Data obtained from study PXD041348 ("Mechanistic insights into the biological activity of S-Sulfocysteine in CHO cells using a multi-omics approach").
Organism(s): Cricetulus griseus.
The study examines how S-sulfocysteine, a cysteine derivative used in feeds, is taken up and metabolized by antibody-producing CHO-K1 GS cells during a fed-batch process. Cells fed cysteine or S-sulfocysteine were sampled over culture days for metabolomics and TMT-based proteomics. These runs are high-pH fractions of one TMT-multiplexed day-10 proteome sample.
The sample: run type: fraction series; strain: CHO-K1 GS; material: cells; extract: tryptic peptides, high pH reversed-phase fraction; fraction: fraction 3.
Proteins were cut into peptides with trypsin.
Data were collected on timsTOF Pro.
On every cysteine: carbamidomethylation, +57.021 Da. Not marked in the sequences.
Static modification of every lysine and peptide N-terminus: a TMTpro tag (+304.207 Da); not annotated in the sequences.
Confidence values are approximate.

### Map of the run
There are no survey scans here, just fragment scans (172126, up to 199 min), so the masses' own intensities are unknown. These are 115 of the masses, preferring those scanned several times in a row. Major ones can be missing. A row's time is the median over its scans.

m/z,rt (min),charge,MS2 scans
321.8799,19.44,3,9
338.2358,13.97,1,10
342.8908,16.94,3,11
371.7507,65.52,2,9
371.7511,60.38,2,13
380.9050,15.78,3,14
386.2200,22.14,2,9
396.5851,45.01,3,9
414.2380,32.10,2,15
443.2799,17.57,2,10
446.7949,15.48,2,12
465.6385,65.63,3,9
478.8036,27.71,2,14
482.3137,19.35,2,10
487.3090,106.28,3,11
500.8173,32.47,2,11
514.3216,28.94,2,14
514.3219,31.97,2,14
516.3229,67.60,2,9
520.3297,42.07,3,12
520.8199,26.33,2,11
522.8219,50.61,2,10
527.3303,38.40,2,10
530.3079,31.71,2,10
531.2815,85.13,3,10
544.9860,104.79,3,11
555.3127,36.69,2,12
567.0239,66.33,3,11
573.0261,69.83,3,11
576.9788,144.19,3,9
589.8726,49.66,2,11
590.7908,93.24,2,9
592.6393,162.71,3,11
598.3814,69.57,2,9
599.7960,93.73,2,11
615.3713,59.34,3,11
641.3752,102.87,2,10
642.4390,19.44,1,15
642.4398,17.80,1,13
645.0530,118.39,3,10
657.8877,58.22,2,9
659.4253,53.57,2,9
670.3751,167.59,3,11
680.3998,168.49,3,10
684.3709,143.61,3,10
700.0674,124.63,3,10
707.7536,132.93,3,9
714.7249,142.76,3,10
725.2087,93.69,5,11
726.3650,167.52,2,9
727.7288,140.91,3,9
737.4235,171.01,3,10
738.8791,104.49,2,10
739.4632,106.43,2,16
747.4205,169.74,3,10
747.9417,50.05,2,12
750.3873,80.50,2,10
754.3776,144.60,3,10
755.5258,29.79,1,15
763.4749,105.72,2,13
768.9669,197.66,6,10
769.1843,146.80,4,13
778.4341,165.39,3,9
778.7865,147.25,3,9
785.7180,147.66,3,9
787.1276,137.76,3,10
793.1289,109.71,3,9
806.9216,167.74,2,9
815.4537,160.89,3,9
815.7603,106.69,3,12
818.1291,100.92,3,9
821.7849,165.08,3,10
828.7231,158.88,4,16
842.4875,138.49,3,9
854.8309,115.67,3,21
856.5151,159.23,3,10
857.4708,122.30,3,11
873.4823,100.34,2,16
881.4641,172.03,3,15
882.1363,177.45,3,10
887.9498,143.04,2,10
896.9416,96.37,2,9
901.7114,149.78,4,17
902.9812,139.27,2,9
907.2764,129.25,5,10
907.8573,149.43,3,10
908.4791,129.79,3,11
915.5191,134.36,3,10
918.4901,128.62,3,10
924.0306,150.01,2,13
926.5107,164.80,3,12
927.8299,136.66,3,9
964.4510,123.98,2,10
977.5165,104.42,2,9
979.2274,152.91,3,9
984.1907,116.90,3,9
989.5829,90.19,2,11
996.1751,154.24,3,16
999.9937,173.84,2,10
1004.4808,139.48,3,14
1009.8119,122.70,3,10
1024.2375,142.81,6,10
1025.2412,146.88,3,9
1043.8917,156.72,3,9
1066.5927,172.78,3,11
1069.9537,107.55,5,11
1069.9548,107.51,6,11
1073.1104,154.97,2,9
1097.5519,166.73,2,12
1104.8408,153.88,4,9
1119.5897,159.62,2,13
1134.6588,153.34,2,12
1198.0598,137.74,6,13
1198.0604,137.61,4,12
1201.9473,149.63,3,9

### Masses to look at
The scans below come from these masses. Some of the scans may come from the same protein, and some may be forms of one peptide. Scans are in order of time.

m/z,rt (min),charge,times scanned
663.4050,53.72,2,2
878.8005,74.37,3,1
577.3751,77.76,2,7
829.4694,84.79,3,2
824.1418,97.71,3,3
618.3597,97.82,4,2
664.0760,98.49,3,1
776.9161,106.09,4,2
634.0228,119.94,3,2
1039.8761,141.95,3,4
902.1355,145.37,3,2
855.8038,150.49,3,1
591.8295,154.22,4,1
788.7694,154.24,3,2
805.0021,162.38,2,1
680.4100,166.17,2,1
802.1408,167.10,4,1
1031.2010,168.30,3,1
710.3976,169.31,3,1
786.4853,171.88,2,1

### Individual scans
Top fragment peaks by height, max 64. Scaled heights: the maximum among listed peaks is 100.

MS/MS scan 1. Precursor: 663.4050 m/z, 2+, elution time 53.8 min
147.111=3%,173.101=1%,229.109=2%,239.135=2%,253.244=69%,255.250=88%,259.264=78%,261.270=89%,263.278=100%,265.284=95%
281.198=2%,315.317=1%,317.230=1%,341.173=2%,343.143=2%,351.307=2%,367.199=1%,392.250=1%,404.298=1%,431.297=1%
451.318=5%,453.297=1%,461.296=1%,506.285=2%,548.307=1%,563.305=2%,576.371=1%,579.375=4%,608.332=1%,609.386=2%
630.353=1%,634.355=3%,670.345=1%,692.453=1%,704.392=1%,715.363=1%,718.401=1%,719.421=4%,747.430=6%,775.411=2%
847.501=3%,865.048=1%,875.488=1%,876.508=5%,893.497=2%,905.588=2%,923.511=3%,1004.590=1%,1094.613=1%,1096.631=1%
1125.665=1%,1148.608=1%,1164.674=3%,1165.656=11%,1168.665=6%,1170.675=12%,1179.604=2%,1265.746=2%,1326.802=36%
Annotation:
ion	m/z
b1	392.25
y1	451.32
b2	506.29
b3	563.31
y2	579.38
b4	634.36
y3	692.45
b5	747.43
b6	875.49
Possible identities:
1) SNGAIQK [0.90]
From: General vesicular transport factor p115 (Uso1, A0A9J7F096)

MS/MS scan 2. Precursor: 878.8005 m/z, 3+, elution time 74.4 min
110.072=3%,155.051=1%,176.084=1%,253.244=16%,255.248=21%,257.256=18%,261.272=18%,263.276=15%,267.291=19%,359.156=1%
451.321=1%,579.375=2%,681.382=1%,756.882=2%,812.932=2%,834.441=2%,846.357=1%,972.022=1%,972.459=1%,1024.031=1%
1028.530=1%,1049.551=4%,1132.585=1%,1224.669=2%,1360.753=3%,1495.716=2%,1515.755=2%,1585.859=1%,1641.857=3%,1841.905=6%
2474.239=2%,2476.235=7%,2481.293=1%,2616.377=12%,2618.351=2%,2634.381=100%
Annotation:
ion	m/z
imm H	110.07
y1	451.32
y2	579.38
b13++	756.88
y12-H2O++	812.93
b6	834.44
b9	1049.55
y9	1360.75
b13-NH3	1495.72
y11	1585.86
b16	1841.91
precursor	2634.38
Possible identities:
1) GVMGGQSAGPQHTEAETIQK [0.90]
From: General vesicular transport factor p115 (Uso1, A0A9J7F096)

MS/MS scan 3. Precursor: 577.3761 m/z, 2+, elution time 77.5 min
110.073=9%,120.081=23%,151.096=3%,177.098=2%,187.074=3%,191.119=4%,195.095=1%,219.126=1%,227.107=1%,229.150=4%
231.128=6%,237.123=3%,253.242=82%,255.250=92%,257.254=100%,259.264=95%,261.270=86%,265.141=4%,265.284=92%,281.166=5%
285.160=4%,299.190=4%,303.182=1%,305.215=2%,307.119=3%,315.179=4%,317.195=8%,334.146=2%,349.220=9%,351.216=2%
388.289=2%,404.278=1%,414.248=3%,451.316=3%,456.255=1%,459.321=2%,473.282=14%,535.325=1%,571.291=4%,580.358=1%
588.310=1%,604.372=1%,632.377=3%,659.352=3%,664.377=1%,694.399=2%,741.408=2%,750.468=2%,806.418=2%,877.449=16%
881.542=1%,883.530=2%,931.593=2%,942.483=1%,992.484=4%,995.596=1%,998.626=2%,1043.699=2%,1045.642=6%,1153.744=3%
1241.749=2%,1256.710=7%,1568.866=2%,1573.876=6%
Annotation: nothing assigned
Possible identities: unknown
A peptide near this m/z would explain some peaks: KDAFADAVQR/3 at m/z 577.00, with y4 473.28, y5 588.31, y6 659.35, y7 806.42, y8 877.45, y9 992.48, b6 1256.71

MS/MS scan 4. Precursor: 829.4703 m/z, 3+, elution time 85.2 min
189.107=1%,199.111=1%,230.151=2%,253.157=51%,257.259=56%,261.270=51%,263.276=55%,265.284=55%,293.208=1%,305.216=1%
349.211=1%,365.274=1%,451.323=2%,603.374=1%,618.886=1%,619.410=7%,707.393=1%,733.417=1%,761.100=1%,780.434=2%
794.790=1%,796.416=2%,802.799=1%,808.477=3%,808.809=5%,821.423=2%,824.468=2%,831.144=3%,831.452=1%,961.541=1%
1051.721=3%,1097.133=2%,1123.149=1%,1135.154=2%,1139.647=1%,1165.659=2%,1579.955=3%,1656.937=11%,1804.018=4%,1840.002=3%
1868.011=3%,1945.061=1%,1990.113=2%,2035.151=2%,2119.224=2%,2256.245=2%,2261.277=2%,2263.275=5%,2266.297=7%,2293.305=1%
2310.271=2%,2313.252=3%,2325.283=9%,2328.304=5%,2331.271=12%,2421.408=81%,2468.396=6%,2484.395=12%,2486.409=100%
Annotation:
ion	m/z
whole tag	305.22
y1	451.32
y3	619.41
y12++	961.54
y4	1051.72
y9	1579.96
b11-CH4SO	1804.02
b11	1868.01
y13	2035.15
precursor	2486.41
Possible identities:
1) M(+15.99)LENVEVNGEKPAK [0.90]
From: Peptidyl-prolyl cis-trans isomerase D (LOC100752921, A0A3L7IHP4)

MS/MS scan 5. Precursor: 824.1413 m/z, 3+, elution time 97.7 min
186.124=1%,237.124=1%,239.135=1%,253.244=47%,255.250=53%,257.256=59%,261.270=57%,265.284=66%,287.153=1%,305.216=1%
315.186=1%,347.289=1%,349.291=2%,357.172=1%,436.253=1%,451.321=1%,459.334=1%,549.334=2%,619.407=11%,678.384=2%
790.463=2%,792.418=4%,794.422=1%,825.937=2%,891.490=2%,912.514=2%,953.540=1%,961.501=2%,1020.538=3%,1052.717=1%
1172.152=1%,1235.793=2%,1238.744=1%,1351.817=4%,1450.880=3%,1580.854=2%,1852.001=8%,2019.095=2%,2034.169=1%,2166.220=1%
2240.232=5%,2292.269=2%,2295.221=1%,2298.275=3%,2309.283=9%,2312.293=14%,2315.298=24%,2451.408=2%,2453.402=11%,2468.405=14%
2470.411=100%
Compared with scan 4, this peptide measures about 15.99 Da lighter. Recurring here: scan 4's y1 and y3. Moved by the same mass: scan 4's b11 to 1852.00.
Annotation:
ion	m/z
b1	436.25
y1	451.32
b2	549.33
y3	619.41
b3	678.38
y9++	790.46
b4	792.42
b5	891.49
b6	1020.54
y7	1351.82
y8	1450.88
b11	1852.00
precursor	2470.41
Possible identities:
1) MLENVEVNGEKPAK [0.90]
From: Peptidyl-prolyl cis-trans isomerase D (LOC100752921, A0A3L7IHP4)

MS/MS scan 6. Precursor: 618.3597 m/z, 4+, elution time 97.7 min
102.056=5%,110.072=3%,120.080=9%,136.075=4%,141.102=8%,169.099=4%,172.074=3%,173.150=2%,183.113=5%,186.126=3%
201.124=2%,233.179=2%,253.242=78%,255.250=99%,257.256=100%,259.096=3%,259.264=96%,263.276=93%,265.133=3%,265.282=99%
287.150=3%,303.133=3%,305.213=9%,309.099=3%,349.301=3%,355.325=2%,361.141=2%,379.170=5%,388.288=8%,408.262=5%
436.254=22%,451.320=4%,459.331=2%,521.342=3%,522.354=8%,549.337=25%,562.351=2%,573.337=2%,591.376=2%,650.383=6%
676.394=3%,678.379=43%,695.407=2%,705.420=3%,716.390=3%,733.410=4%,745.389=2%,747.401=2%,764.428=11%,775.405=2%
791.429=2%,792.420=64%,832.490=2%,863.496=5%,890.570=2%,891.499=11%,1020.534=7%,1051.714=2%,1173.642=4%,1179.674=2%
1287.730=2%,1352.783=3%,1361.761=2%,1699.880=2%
The same neutral mass as scan 5, at another charge and at about the same time. Recurring here: that scan's b1, b2, b3, b4, b5, b6 and y1.
Annotation:
ion	m/z
imm E	102.06
whole tag	305.21
a1	408.26
b1	436.25
y1	451.32
a2	521.34
y2	522.35
b2	549.34
a3	650.38
b3	678.38
int(NGEK)	733.41
a4	764.43
b4-NH3	775.41
b4	792.42
a5	863.50
b5	891.50
b6	1020.53
y4	1051.71
Possible identities:
1) MLENVEVNGEKPAK [0.99]
From: Peptidyl-prolyl cis-trans isomerase D (LOC100752921, A0A3L7IHP4)

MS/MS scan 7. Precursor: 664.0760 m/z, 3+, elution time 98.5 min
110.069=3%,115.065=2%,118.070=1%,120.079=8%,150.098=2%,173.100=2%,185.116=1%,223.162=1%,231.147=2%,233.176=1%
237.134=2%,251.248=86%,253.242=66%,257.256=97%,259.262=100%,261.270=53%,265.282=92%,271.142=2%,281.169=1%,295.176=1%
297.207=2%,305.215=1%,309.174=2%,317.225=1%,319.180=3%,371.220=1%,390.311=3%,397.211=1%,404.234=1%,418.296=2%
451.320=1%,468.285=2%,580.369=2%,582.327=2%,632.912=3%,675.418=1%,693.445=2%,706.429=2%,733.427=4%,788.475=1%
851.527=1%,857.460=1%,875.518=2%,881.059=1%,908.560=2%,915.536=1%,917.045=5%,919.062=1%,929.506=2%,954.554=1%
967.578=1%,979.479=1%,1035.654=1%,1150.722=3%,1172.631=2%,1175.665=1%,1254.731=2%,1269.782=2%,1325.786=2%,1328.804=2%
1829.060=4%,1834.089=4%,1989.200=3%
Annotation:
ion	m/z
imm F	120.08
whole tag	305.22
a1	390.31
b1	418.30
y1	451.32
y2	580.37
y3	693.45
y5	954.55
b5	1150.72
Possible identities:
1) IGKENFIEK [0.90]
From: General vesicular transport factor p115 (Uso1, A0A9J7F096)

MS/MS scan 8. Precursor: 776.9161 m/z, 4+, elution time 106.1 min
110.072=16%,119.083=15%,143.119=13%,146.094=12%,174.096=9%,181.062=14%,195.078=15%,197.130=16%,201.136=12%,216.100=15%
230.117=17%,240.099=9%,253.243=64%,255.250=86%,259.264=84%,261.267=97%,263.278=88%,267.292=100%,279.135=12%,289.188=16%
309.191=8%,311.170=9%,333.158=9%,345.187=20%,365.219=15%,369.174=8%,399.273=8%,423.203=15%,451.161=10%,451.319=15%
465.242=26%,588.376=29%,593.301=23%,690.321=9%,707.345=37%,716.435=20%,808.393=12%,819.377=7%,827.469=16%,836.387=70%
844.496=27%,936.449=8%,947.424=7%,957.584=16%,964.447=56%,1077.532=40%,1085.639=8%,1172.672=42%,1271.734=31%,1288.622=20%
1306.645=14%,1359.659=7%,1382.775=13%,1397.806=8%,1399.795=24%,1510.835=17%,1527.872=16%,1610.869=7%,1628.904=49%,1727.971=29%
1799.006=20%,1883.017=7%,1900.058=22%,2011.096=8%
Annotation:
ion	m/z
imm H	110.07
y1	451.32
b1	465.24
y2	588.38
b2	593.30
b3-NH3	690.32
b3	707.35
y3	716.44
a4	808.39
y4-NH3	827.47
b4	836.39
y4	844.50
a5	936.45
b5-NH3	947.42
y5	957.58
b5	964.45
b6	1077.53
y6	1085.64
y7	1172.67
y8	1271.73
b8-H2O	1288.62
b8	1306.65
b9-H2O	1359.66
y9-NH3	1382.78
y9	1399.80
y10-NH3	1510.84
y11	1628.90
y12	1727.97
y13	1799.01
y14-NH3	1883.02
y14	1900.06
y15-NH3	2011.10
Possible identities:
1) CQNEQLQTAVTQQVSQIQQHK [0.99]
From: General vesicular transport factor p115 (Uso1, A0A9J7F096)

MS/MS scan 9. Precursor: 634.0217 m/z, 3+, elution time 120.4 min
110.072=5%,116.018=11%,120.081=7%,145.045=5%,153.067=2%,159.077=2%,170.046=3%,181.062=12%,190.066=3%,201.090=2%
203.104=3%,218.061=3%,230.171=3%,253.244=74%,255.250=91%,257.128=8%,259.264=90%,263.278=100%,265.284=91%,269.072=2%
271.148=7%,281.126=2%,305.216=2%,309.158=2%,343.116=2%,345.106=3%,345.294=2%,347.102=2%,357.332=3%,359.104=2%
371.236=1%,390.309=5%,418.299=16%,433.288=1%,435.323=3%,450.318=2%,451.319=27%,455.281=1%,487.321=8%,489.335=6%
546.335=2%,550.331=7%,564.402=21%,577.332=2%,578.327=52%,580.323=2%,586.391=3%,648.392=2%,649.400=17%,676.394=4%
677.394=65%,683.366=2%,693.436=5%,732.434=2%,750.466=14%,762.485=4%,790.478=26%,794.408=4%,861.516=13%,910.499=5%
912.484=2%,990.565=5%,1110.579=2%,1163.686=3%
Annotation:
ion	m/z
whole tag	305.22
int(ECG)	347.10
b1	418.30
y1	451.32
a2	550.33
y2	564.40
b2	578.33
a3	649.40
b3	677.39
y3	693.44
y4	750.47
a4	762.49
b4	790.48
b5	861.52
y5	910.50
b6	990.57
y7	1110.58
Possible identities:
1) LCVIAECGELK [0.99]
From: Peptidyl-prolyl cis-trans isomerase D (LOC100752921, A0A3L7IHP4)

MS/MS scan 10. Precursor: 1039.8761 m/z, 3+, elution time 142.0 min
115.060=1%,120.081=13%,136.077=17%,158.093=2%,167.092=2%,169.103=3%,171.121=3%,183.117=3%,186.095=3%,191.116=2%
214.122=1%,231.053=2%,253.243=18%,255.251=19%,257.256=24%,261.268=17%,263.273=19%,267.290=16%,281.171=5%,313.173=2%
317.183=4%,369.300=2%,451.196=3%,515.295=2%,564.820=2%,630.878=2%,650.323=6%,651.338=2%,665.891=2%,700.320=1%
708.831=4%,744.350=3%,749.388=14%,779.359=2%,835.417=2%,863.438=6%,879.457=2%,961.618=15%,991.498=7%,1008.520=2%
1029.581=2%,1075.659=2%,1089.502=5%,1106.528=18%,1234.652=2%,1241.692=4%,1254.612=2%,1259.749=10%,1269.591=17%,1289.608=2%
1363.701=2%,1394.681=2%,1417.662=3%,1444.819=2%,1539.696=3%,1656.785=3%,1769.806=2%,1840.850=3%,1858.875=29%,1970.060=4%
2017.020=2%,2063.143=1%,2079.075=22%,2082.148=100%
Annotation:
ion	m/z
imm F	120.08
imm Y	136.08
b3	650.32
y13++	665.89
b4	749.39
b5	863.44
y9	961.62
b6	991.50
y10	1075.66
b7-NH3	1089.50
b7	1106.53
y23++	1234.65
y12	1259.75
b8	1269.59
b23++	1394.68
y14	1444.82
b12-NH3	1656.79
b13-H2O	1769.81
b14-H2O	1840.85
b14	1858.88
Possible identities:
1) GCQVNQDYFASVNAPSNPPRPAIVVL [0.90]
From: General vesicular transport factor p115 (Uso1, A0A9J7F096)

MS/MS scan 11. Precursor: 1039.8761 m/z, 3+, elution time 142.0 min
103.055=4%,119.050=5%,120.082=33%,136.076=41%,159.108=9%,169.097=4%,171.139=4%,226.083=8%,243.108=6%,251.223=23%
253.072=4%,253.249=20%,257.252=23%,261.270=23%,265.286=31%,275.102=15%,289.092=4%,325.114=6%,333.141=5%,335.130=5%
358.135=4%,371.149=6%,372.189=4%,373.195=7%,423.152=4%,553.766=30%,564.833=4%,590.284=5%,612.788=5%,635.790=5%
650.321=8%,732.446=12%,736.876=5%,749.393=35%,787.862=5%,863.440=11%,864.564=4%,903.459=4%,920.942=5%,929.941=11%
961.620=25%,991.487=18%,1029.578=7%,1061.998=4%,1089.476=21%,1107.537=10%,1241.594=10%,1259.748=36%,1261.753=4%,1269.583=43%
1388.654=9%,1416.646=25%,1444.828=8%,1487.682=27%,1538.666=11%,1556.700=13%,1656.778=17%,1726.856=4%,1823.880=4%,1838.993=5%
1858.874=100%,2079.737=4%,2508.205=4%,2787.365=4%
The same precursor as scan 10 and at about the same time. Recurring here: scan 10's b4, b5, b6, b8, b14, y9, y12 and y14.
Annotation:
ion	m/z
imm F	120.08
imm Y	136.08
int(AP)	169.10
int(NQ)	243.11
int(NQD)	358.14
int(ASVN)	372.19
b3	650.32
b4	749.39
b5	863.44
y8	864.56
y9	961.62
b6	991.49
a8	1241.59
y12	1259.75
b8	1269.58
a9	1388.65
b9	1416.65
y14	1444.83
b10	1487.68
b11-H2O	1556.70
b12-NH3	1656.78
b14	1858.87
Possible identities:
1) GCQVNQDYFASVNAPSNPPRPAIVVL [0.90]
From: General vesicular transport factor p115 (Uso1, A0A9J7F096)

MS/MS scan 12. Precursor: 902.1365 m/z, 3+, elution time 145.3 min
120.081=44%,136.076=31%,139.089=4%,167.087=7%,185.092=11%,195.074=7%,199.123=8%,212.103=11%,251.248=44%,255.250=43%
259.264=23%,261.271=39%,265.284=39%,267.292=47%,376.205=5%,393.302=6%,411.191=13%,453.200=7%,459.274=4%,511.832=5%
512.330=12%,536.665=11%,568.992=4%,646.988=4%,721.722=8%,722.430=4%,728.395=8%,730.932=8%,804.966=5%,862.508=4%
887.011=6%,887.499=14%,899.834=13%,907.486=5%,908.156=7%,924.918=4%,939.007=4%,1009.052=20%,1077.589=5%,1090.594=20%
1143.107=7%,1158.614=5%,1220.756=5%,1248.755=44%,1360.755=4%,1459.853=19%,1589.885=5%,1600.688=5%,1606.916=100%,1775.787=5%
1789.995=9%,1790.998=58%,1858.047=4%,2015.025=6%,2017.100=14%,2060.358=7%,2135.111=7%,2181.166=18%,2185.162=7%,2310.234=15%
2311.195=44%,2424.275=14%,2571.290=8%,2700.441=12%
Annotation:
ion	m/z
imm F	120.08
imm Y	136.08
int(PS)	185.09
int(PN)	212.10
b4++	512.33
b11-H2O++	887.01
b11-NH3++	887.50
b13++	1009.05
b14++	1090.59
a6	1220.76
b6	1248.76
b8	1459.85
b9-NH3	1589.89
b9	1606.92
b11	1791.00
b13	2017.10
b15	2311.20
b16	2424.28
Possible identities:
1) ASQKPQPNFPSPEYMIFD [0.99]
From: General vesicular transport factor p115 (Uso1, A0A9J7F096)

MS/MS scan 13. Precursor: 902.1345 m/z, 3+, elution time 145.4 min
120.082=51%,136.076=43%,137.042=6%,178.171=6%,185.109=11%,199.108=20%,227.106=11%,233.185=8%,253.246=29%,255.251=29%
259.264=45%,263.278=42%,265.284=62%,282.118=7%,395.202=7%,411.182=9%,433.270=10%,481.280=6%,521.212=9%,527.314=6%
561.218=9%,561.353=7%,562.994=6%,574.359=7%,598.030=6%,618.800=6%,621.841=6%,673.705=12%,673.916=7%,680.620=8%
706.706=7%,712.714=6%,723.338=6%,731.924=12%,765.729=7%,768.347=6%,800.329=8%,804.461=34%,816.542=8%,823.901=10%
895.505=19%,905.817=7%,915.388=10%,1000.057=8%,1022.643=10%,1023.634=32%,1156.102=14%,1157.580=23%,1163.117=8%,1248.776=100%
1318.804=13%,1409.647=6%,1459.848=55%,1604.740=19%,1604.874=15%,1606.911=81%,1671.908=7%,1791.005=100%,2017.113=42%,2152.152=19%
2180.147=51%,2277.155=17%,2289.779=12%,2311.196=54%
Annotation:
ion	m/z
imm F	120.08
imm Y	136.08
b13-H2O++	1000.06
b4	1023.63
b15++	1156.10
b6	1248.78
b8	1459.85
b9	1606.91
b11	1791.01
b13	2017.11
a14	2152.15
b14	2180.15
b15	2311.20
Possible identities:
1) ASQKPQPNFPSPEYMIFD [0.35]
2) other [0.65]
From: General vesicular transport factor p115 (Uso1, A0A9J7F096), if the peptide is right

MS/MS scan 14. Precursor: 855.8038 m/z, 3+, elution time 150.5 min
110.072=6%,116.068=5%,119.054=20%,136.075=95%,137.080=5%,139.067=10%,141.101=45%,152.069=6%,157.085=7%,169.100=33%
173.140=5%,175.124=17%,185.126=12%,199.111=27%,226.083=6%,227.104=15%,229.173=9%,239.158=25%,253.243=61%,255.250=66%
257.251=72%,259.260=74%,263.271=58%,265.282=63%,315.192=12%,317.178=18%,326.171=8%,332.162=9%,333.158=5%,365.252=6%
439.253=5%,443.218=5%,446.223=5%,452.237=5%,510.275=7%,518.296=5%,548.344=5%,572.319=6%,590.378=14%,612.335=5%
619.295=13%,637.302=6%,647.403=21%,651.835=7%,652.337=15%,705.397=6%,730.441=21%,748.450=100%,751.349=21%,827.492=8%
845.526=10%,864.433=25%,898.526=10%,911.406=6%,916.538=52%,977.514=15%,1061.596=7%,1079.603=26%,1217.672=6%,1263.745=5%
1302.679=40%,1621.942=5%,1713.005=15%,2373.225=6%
Annotation:
ion	m/z
imm Y	136.08
imm Y isotope	137.08
int(PEV)	326.17
int(PAY)	332.16
int(PEVL)	439.25
b3	590.38
y5	637.30
b4	647.40
y11++	651.84
b5-H2O	730.44
b5	748.45
y6	751.35
b6-H2O	827.49
y7	864.43
b7-H2O	898.53
b7	916.54
y8	977.51
b8-H2O	1061.60
b8	1079.60
y11	1302.68
Possible identities:
1) SVVGTPAYLAPEVLLNQGYNR [0.99]
From: Serine/threonine-protein kinase (Prkd2, A0A8C2LTT6)

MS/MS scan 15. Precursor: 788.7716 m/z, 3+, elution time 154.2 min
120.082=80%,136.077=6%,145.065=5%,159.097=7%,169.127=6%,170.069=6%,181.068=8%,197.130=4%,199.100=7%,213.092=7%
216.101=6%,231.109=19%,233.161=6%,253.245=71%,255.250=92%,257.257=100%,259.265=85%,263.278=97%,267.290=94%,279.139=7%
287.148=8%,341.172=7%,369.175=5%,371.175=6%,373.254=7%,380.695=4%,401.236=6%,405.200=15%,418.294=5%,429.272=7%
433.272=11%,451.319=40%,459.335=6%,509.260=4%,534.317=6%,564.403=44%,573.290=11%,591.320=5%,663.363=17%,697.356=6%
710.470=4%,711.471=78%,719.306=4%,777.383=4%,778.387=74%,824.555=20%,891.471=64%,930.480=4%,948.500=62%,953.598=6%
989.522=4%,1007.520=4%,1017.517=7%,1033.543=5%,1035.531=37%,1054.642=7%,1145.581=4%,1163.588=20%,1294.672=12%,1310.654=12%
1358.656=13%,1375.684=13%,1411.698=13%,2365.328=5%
Annotation:
ion	m/z
imm F	120.08
b1	433.27
y1	451.32
b2	534.32
y2	564.40
b3	663.36
y3	711.47
b4	778.39
y4	824.56
b5	891.47
b6-H2O	930.48
b6	948.50
y5	953.60
b7-H2O	1017.52
b7	1035.53
y6	1054.64
b8-H2O	1145.58
b8	1163.59
b9	1310.65
b10	1411.70
Possible identities:
1) QTEDLGSQFTEIFIK [0.99]
From: General vesicular transport factor p115 (Uso1, A0A9J7F096)

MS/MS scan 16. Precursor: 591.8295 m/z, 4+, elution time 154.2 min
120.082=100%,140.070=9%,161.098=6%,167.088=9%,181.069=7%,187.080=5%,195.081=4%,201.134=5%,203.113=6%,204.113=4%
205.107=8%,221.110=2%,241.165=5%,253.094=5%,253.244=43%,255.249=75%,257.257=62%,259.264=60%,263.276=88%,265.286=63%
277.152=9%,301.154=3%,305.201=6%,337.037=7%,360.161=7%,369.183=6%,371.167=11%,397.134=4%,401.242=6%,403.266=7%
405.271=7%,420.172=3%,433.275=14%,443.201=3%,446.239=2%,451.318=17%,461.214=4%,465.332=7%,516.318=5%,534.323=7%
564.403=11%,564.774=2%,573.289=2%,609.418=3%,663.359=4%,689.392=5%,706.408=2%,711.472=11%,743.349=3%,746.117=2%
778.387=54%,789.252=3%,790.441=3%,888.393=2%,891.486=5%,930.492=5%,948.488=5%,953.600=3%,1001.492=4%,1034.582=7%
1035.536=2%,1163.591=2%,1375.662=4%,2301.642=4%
The same neutral mass as scan 15, at another charge and at about the same time. Recurring here: that scan's b5, b6, b7, b8, y1, y2, y3 and y5.
Annotation:
ion	m/z
imm F	120.08
a1	405.27
b1	433.28
y1	451.32
b2-H2O	516.32
b2	534.32
y2	564.40
b3	663.36
y3	711.47
b4	778.39
b5	891.49
b6-H2O	930.49
b6	948.49
y5	953.60
b7	1035.54
b8	1163.59
Possible identities:
1) QTEDLGSQFTEIFIK [0.99]
From: General vesicular transport factor p115 (Uso1, A0A9J7F096)

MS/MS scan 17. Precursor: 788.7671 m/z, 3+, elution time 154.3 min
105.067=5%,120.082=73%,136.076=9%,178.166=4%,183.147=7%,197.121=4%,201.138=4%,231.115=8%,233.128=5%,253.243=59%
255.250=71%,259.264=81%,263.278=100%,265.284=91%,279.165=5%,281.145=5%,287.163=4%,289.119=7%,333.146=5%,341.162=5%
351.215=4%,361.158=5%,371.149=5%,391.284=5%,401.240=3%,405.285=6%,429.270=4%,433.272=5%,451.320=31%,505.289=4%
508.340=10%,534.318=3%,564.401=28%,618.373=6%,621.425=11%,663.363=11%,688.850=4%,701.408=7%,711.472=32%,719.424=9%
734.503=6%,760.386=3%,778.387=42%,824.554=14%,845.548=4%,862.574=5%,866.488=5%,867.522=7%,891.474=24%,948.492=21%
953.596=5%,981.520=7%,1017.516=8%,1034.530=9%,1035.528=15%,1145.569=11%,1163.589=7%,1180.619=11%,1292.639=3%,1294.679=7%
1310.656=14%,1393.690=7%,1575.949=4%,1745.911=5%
The same neutral mass as scan 16, in a different charge state and at about the same time. Shared peaks include that scan's b5, b6, b7, b8, y1, y2, y3 and y5.
Annotation:
ion	m/z
imm F	120.08
b1	433.27
y1	451.32
b2	534.32
y2	564.40
b3	663.36
y3	711.47
b4-H2O	760.39
b4	778.39
y4	824.55
b5	891.47
b6	948.49
y5	953.60
b7-H2O	1017.52
b7	1035.53
b8-H2O	1145.57
b8	1163.59
b9-H2O	1292.64
b9	1310.66
b10-H2O	1393.69
Possible identities:
1) QTEDLGSQFTEIFIK [0.99]
From: General vesicular transport factor p115 (Uso1, A0A9J7F096)
Likely co-fragmented peptide: EALTFDQANPIQILGK/3 at m/z 789.46, with y2 508.34, b3 618.37, y3 621.43, b4 719.42, b5 866.49, b6 981.52, b8 1180.62

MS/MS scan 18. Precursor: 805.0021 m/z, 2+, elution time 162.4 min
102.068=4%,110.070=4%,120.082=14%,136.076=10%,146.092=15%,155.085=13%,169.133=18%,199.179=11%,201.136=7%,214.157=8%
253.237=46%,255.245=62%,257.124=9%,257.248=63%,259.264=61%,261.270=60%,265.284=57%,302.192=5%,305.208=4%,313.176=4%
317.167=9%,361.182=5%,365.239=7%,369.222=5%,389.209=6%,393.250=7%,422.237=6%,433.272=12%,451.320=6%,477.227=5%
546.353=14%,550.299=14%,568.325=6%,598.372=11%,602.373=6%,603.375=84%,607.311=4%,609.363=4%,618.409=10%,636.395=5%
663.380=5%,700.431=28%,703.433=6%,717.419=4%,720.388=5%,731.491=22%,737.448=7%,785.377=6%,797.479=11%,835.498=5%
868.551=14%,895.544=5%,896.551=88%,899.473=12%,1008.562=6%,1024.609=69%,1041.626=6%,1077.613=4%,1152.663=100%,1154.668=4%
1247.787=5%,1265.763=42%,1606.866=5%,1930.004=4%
Annotation:
ion	m/z
int(PPVQ)	422.24
b1	433.27
b2	546.35
int(PPVQQ)	550.30
b3	603.38
int(PPVQQI)	663.38
b4	700.43
b5	797.48
a6	868.55
b6	896.55
b7	1024.61
b8	1152.66
b9	1265.76
Possible identities:
1) QLGPPVQQIILV [0.99]
From: General vesicular transport factor p115 (Uso1, A0A9J7F096)

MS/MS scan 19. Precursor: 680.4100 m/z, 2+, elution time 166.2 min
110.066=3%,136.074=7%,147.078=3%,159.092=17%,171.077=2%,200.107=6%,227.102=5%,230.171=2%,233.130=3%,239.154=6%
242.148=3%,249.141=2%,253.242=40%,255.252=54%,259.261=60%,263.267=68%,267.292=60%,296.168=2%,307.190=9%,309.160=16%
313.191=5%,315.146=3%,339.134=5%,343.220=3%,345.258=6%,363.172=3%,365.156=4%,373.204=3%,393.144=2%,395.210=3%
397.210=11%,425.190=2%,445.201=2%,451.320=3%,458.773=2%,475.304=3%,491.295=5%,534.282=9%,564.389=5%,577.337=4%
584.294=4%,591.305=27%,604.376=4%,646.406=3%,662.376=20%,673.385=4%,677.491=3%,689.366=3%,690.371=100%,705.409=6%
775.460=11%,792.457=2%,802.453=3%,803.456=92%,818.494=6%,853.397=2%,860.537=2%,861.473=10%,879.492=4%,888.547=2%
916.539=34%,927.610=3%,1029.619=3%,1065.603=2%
Annotation:
ion	m/z
b2	534.28
b3	591.31
a4	662.38
b4	690.37
a5	775.46
b5	803.46
a6	888.55
b6	916.54
b7	1029.62
Possible identities:
1) NDGVLLLQAL [0.95]
From: General vesicular transport factor p115 (Uso1, A0A9J7F096)

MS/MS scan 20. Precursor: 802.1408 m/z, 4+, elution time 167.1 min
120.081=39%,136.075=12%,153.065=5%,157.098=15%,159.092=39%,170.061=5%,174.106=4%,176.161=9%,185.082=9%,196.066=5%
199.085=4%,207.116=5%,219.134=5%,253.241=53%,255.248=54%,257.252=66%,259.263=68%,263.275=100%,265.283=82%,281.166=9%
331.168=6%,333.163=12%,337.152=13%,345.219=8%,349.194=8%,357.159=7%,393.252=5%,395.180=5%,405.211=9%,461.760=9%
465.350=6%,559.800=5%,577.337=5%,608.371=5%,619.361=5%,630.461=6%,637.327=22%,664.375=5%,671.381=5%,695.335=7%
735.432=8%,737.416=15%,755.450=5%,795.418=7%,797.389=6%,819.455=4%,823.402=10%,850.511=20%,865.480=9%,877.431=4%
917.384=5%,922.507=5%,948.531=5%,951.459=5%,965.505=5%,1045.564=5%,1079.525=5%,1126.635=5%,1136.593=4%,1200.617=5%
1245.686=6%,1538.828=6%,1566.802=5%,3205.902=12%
Annotation:
ion	m/z
imm W	159.09
b3	637.33
y4-H2O	735.43
b4	823.40
y5	850.51
b5	951.46
y6	965.51
b7	1079.53
Possible identities:
1) MSNWQGAIDSCLEALEMDPSNTK [0.90]
From: Peptidyl-prolyl cis-trans isomerase D (LOC100752921, A0A3L7IHP4)

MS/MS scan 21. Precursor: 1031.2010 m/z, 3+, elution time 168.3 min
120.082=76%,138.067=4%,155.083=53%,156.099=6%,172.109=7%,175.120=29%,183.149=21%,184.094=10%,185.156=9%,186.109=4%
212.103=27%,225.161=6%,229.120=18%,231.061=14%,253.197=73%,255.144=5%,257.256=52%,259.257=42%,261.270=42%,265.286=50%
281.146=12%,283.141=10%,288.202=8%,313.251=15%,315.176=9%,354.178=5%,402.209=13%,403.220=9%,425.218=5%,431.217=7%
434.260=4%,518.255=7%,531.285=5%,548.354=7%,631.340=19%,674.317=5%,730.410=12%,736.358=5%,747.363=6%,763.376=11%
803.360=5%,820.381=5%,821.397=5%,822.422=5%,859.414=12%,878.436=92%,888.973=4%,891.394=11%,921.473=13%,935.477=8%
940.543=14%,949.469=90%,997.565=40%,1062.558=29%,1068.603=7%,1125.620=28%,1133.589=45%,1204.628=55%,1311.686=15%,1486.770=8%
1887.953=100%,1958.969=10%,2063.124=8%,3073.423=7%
Annotation:
ion	m/z
imm F	120.08
y1	175.12
int(PGG)	212.10
int(LD)	229.12
int(DD)	231.06
int(APGG)	283.14
y2	288.20
b1	434.26
y4	518.26
y5	631.34
y6	730.41
b6	878.44
a7	921.47
y19-H2O++	935.48
y8	940.54
b7	949.47
y9	997.57
b8	1062.56
y10	1068.60
y11	1125.62
b9	1133.59
b10	1204.63
y13	1311.69
b14	1486.77
y19	1887.95
Possible identities:
1) ELGCGGALAAPGGAFFGEGAGPIVLDDLR [0.99]
From: Soluble scavenger receptor cysteine-rich domain-containing protein SSC5D (Ssc5d, A0A9J7GIE1)

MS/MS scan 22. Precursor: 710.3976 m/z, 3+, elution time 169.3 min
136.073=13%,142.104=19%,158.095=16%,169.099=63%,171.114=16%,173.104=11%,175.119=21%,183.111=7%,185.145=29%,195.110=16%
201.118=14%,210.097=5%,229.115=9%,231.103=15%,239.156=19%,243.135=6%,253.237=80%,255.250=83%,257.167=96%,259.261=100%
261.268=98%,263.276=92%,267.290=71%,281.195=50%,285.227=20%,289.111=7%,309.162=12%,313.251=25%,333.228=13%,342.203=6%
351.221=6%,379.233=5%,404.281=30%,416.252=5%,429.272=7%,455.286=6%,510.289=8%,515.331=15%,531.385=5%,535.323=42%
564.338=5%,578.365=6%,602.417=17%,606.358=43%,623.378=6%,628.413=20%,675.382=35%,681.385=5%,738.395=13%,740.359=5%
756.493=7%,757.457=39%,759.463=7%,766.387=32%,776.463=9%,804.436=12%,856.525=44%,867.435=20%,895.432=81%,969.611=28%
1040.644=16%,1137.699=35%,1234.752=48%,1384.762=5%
Annotation:
ion	m/z
y1-NH3	158.10
y1	175.12
int(LVE)	342.20
y7++	379.23
b1	404.28
int(LVEL)	455.29
int(PALVE)	510.29
y5	515.33
b2	535.32
a3	578.37
b3	606.36
int(PALVEL)	623.38
y6	628.41
a4	738.40
y7	757.46
b4	766.39
y8	856.53
a5	867.44
b5	895.43
y9	969.61
y10	1040.64
y11	1137.70
y12	1234.75
Possible identities:
1) VMACEPPALVELVAAVR [0.99]
From: Soluble scavenger receptor cysteine-rich domain-containing protein SSC5D (Ssc5d, A0A9J7GIE1)

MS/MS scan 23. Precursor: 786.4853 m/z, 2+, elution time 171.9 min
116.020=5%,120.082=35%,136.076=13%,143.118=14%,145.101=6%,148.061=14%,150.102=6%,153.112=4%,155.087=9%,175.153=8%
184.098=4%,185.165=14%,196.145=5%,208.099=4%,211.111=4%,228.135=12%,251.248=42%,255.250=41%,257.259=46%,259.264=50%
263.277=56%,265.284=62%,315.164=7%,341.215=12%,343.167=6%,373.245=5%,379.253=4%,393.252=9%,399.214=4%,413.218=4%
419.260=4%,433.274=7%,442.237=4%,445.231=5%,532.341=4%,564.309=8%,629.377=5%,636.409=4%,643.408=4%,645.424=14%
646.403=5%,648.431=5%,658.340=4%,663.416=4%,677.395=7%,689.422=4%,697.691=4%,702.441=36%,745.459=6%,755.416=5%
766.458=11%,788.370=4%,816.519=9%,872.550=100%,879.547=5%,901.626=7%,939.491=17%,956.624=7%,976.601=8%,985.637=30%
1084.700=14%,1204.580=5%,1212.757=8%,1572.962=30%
Annotation:
ion	m/z
y1	148.06
int(GLG)	228.14
int(LVQ)	341.22
b1	433.27
b2	532.34
b3	645.42
b4	702.44
b6	872.55
b7	985.64
b8	1084.70
b9	1212.76
Possible identities:
1) QVLGLGLVQLVE [0.99]
From: Soluble scavenger receptor cysteine-rich domain-containing protein SSC5D (Ssc5d, A0A9J7GIE1)

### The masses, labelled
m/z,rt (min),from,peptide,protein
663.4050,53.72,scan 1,SNGAIQK,Uso1
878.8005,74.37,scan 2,GVMGGQSAGPQHTEAETIQK,Uso1
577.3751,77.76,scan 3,unassigned,-
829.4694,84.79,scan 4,M(+15.99)LENVEVNGEKPAK,Peptidyl-prolyl cis-trans isomerase D (A0A3L7IHP4)
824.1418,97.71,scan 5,MLENVEVNGEKPAK,Peptidyl-prolyl cis-trans isomerase D (A0A3L7IHP4)
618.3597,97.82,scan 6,MLENVEVNGEKPAK,Peptidyl-prolyl cis-trans isomerase D (A0A3L7IHP4)
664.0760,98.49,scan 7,IGKENFIEK,Uso1
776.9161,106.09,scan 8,CQNEQLQTAVTQQVSQIQQHK,Uso1
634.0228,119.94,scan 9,LCVIAECGELK,Peptidyl-prolyl cis-trans isomerase D (A0A3L7IHP4)
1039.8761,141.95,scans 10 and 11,GCQVNQDYFASVNAPSNPPRPAIVVL,Uso1
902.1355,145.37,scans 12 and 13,ASQKPQPNFPSPEYMIFD,Uso1
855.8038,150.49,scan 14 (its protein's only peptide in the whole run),SVVGTPAYLAPEVLLNQGYNR,Prkd2 (rests on one peptide)
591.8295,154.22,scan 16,QTEDLGSQFTEIFIK,Uso1
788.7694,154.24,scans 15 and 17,QTEDLGSQFTEIFIK,Uso1
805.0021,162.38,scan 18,QLGPPVQQIILV,Uso1
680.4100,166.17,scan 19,NDGVLLLQAL,Uso1
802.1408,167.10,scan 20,MSNWQGAIDSCLEALEMDPSNTK,Peptidyl-prolyl cis-trans isomerase D (A0A3L7IHP4)
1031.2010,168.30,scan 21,ELGCGGALAAPGGAFFGEGAGPIVLDDLR,Ssc5d
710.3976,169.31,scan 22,VMACEPPALVELVAAVR,Ssc5d
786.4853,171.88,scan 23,QVLGLGLVQLVE,Ssc5d

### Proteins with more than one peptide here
- Scans 1, 2, 7, 8, 10, 11, 12, 15, 16, 17, 18 and 19: 9 peptides of General vesicular transport factor p115 (Uso1, A0A9J7F096). These scans cover residues 6-25, 105-119, 152-163, 184-193, 196-202, 343-368, 579-587, 600-617 and 685-705 of its 966 residues. Scan 13 may belong here too.
- Scans 4, 5, 6, 9 and 20: 3 peptides of Peptidyl-prolyl cis-trans isomerase D (LOC100752921, A0A3L7IHP4). These scans cover residues 161-185 and 286-308 of its 370 residues.
- Scans 21, 22 and 23: 3 peptides of Soluble scavenger receptor cysteine-rich domain-containing protein SSC5D (Ssc5d, A0A9J7GIE1). These scans cover residues 345-373, 1353-1369 and 1390-1401 of its 1443 residues.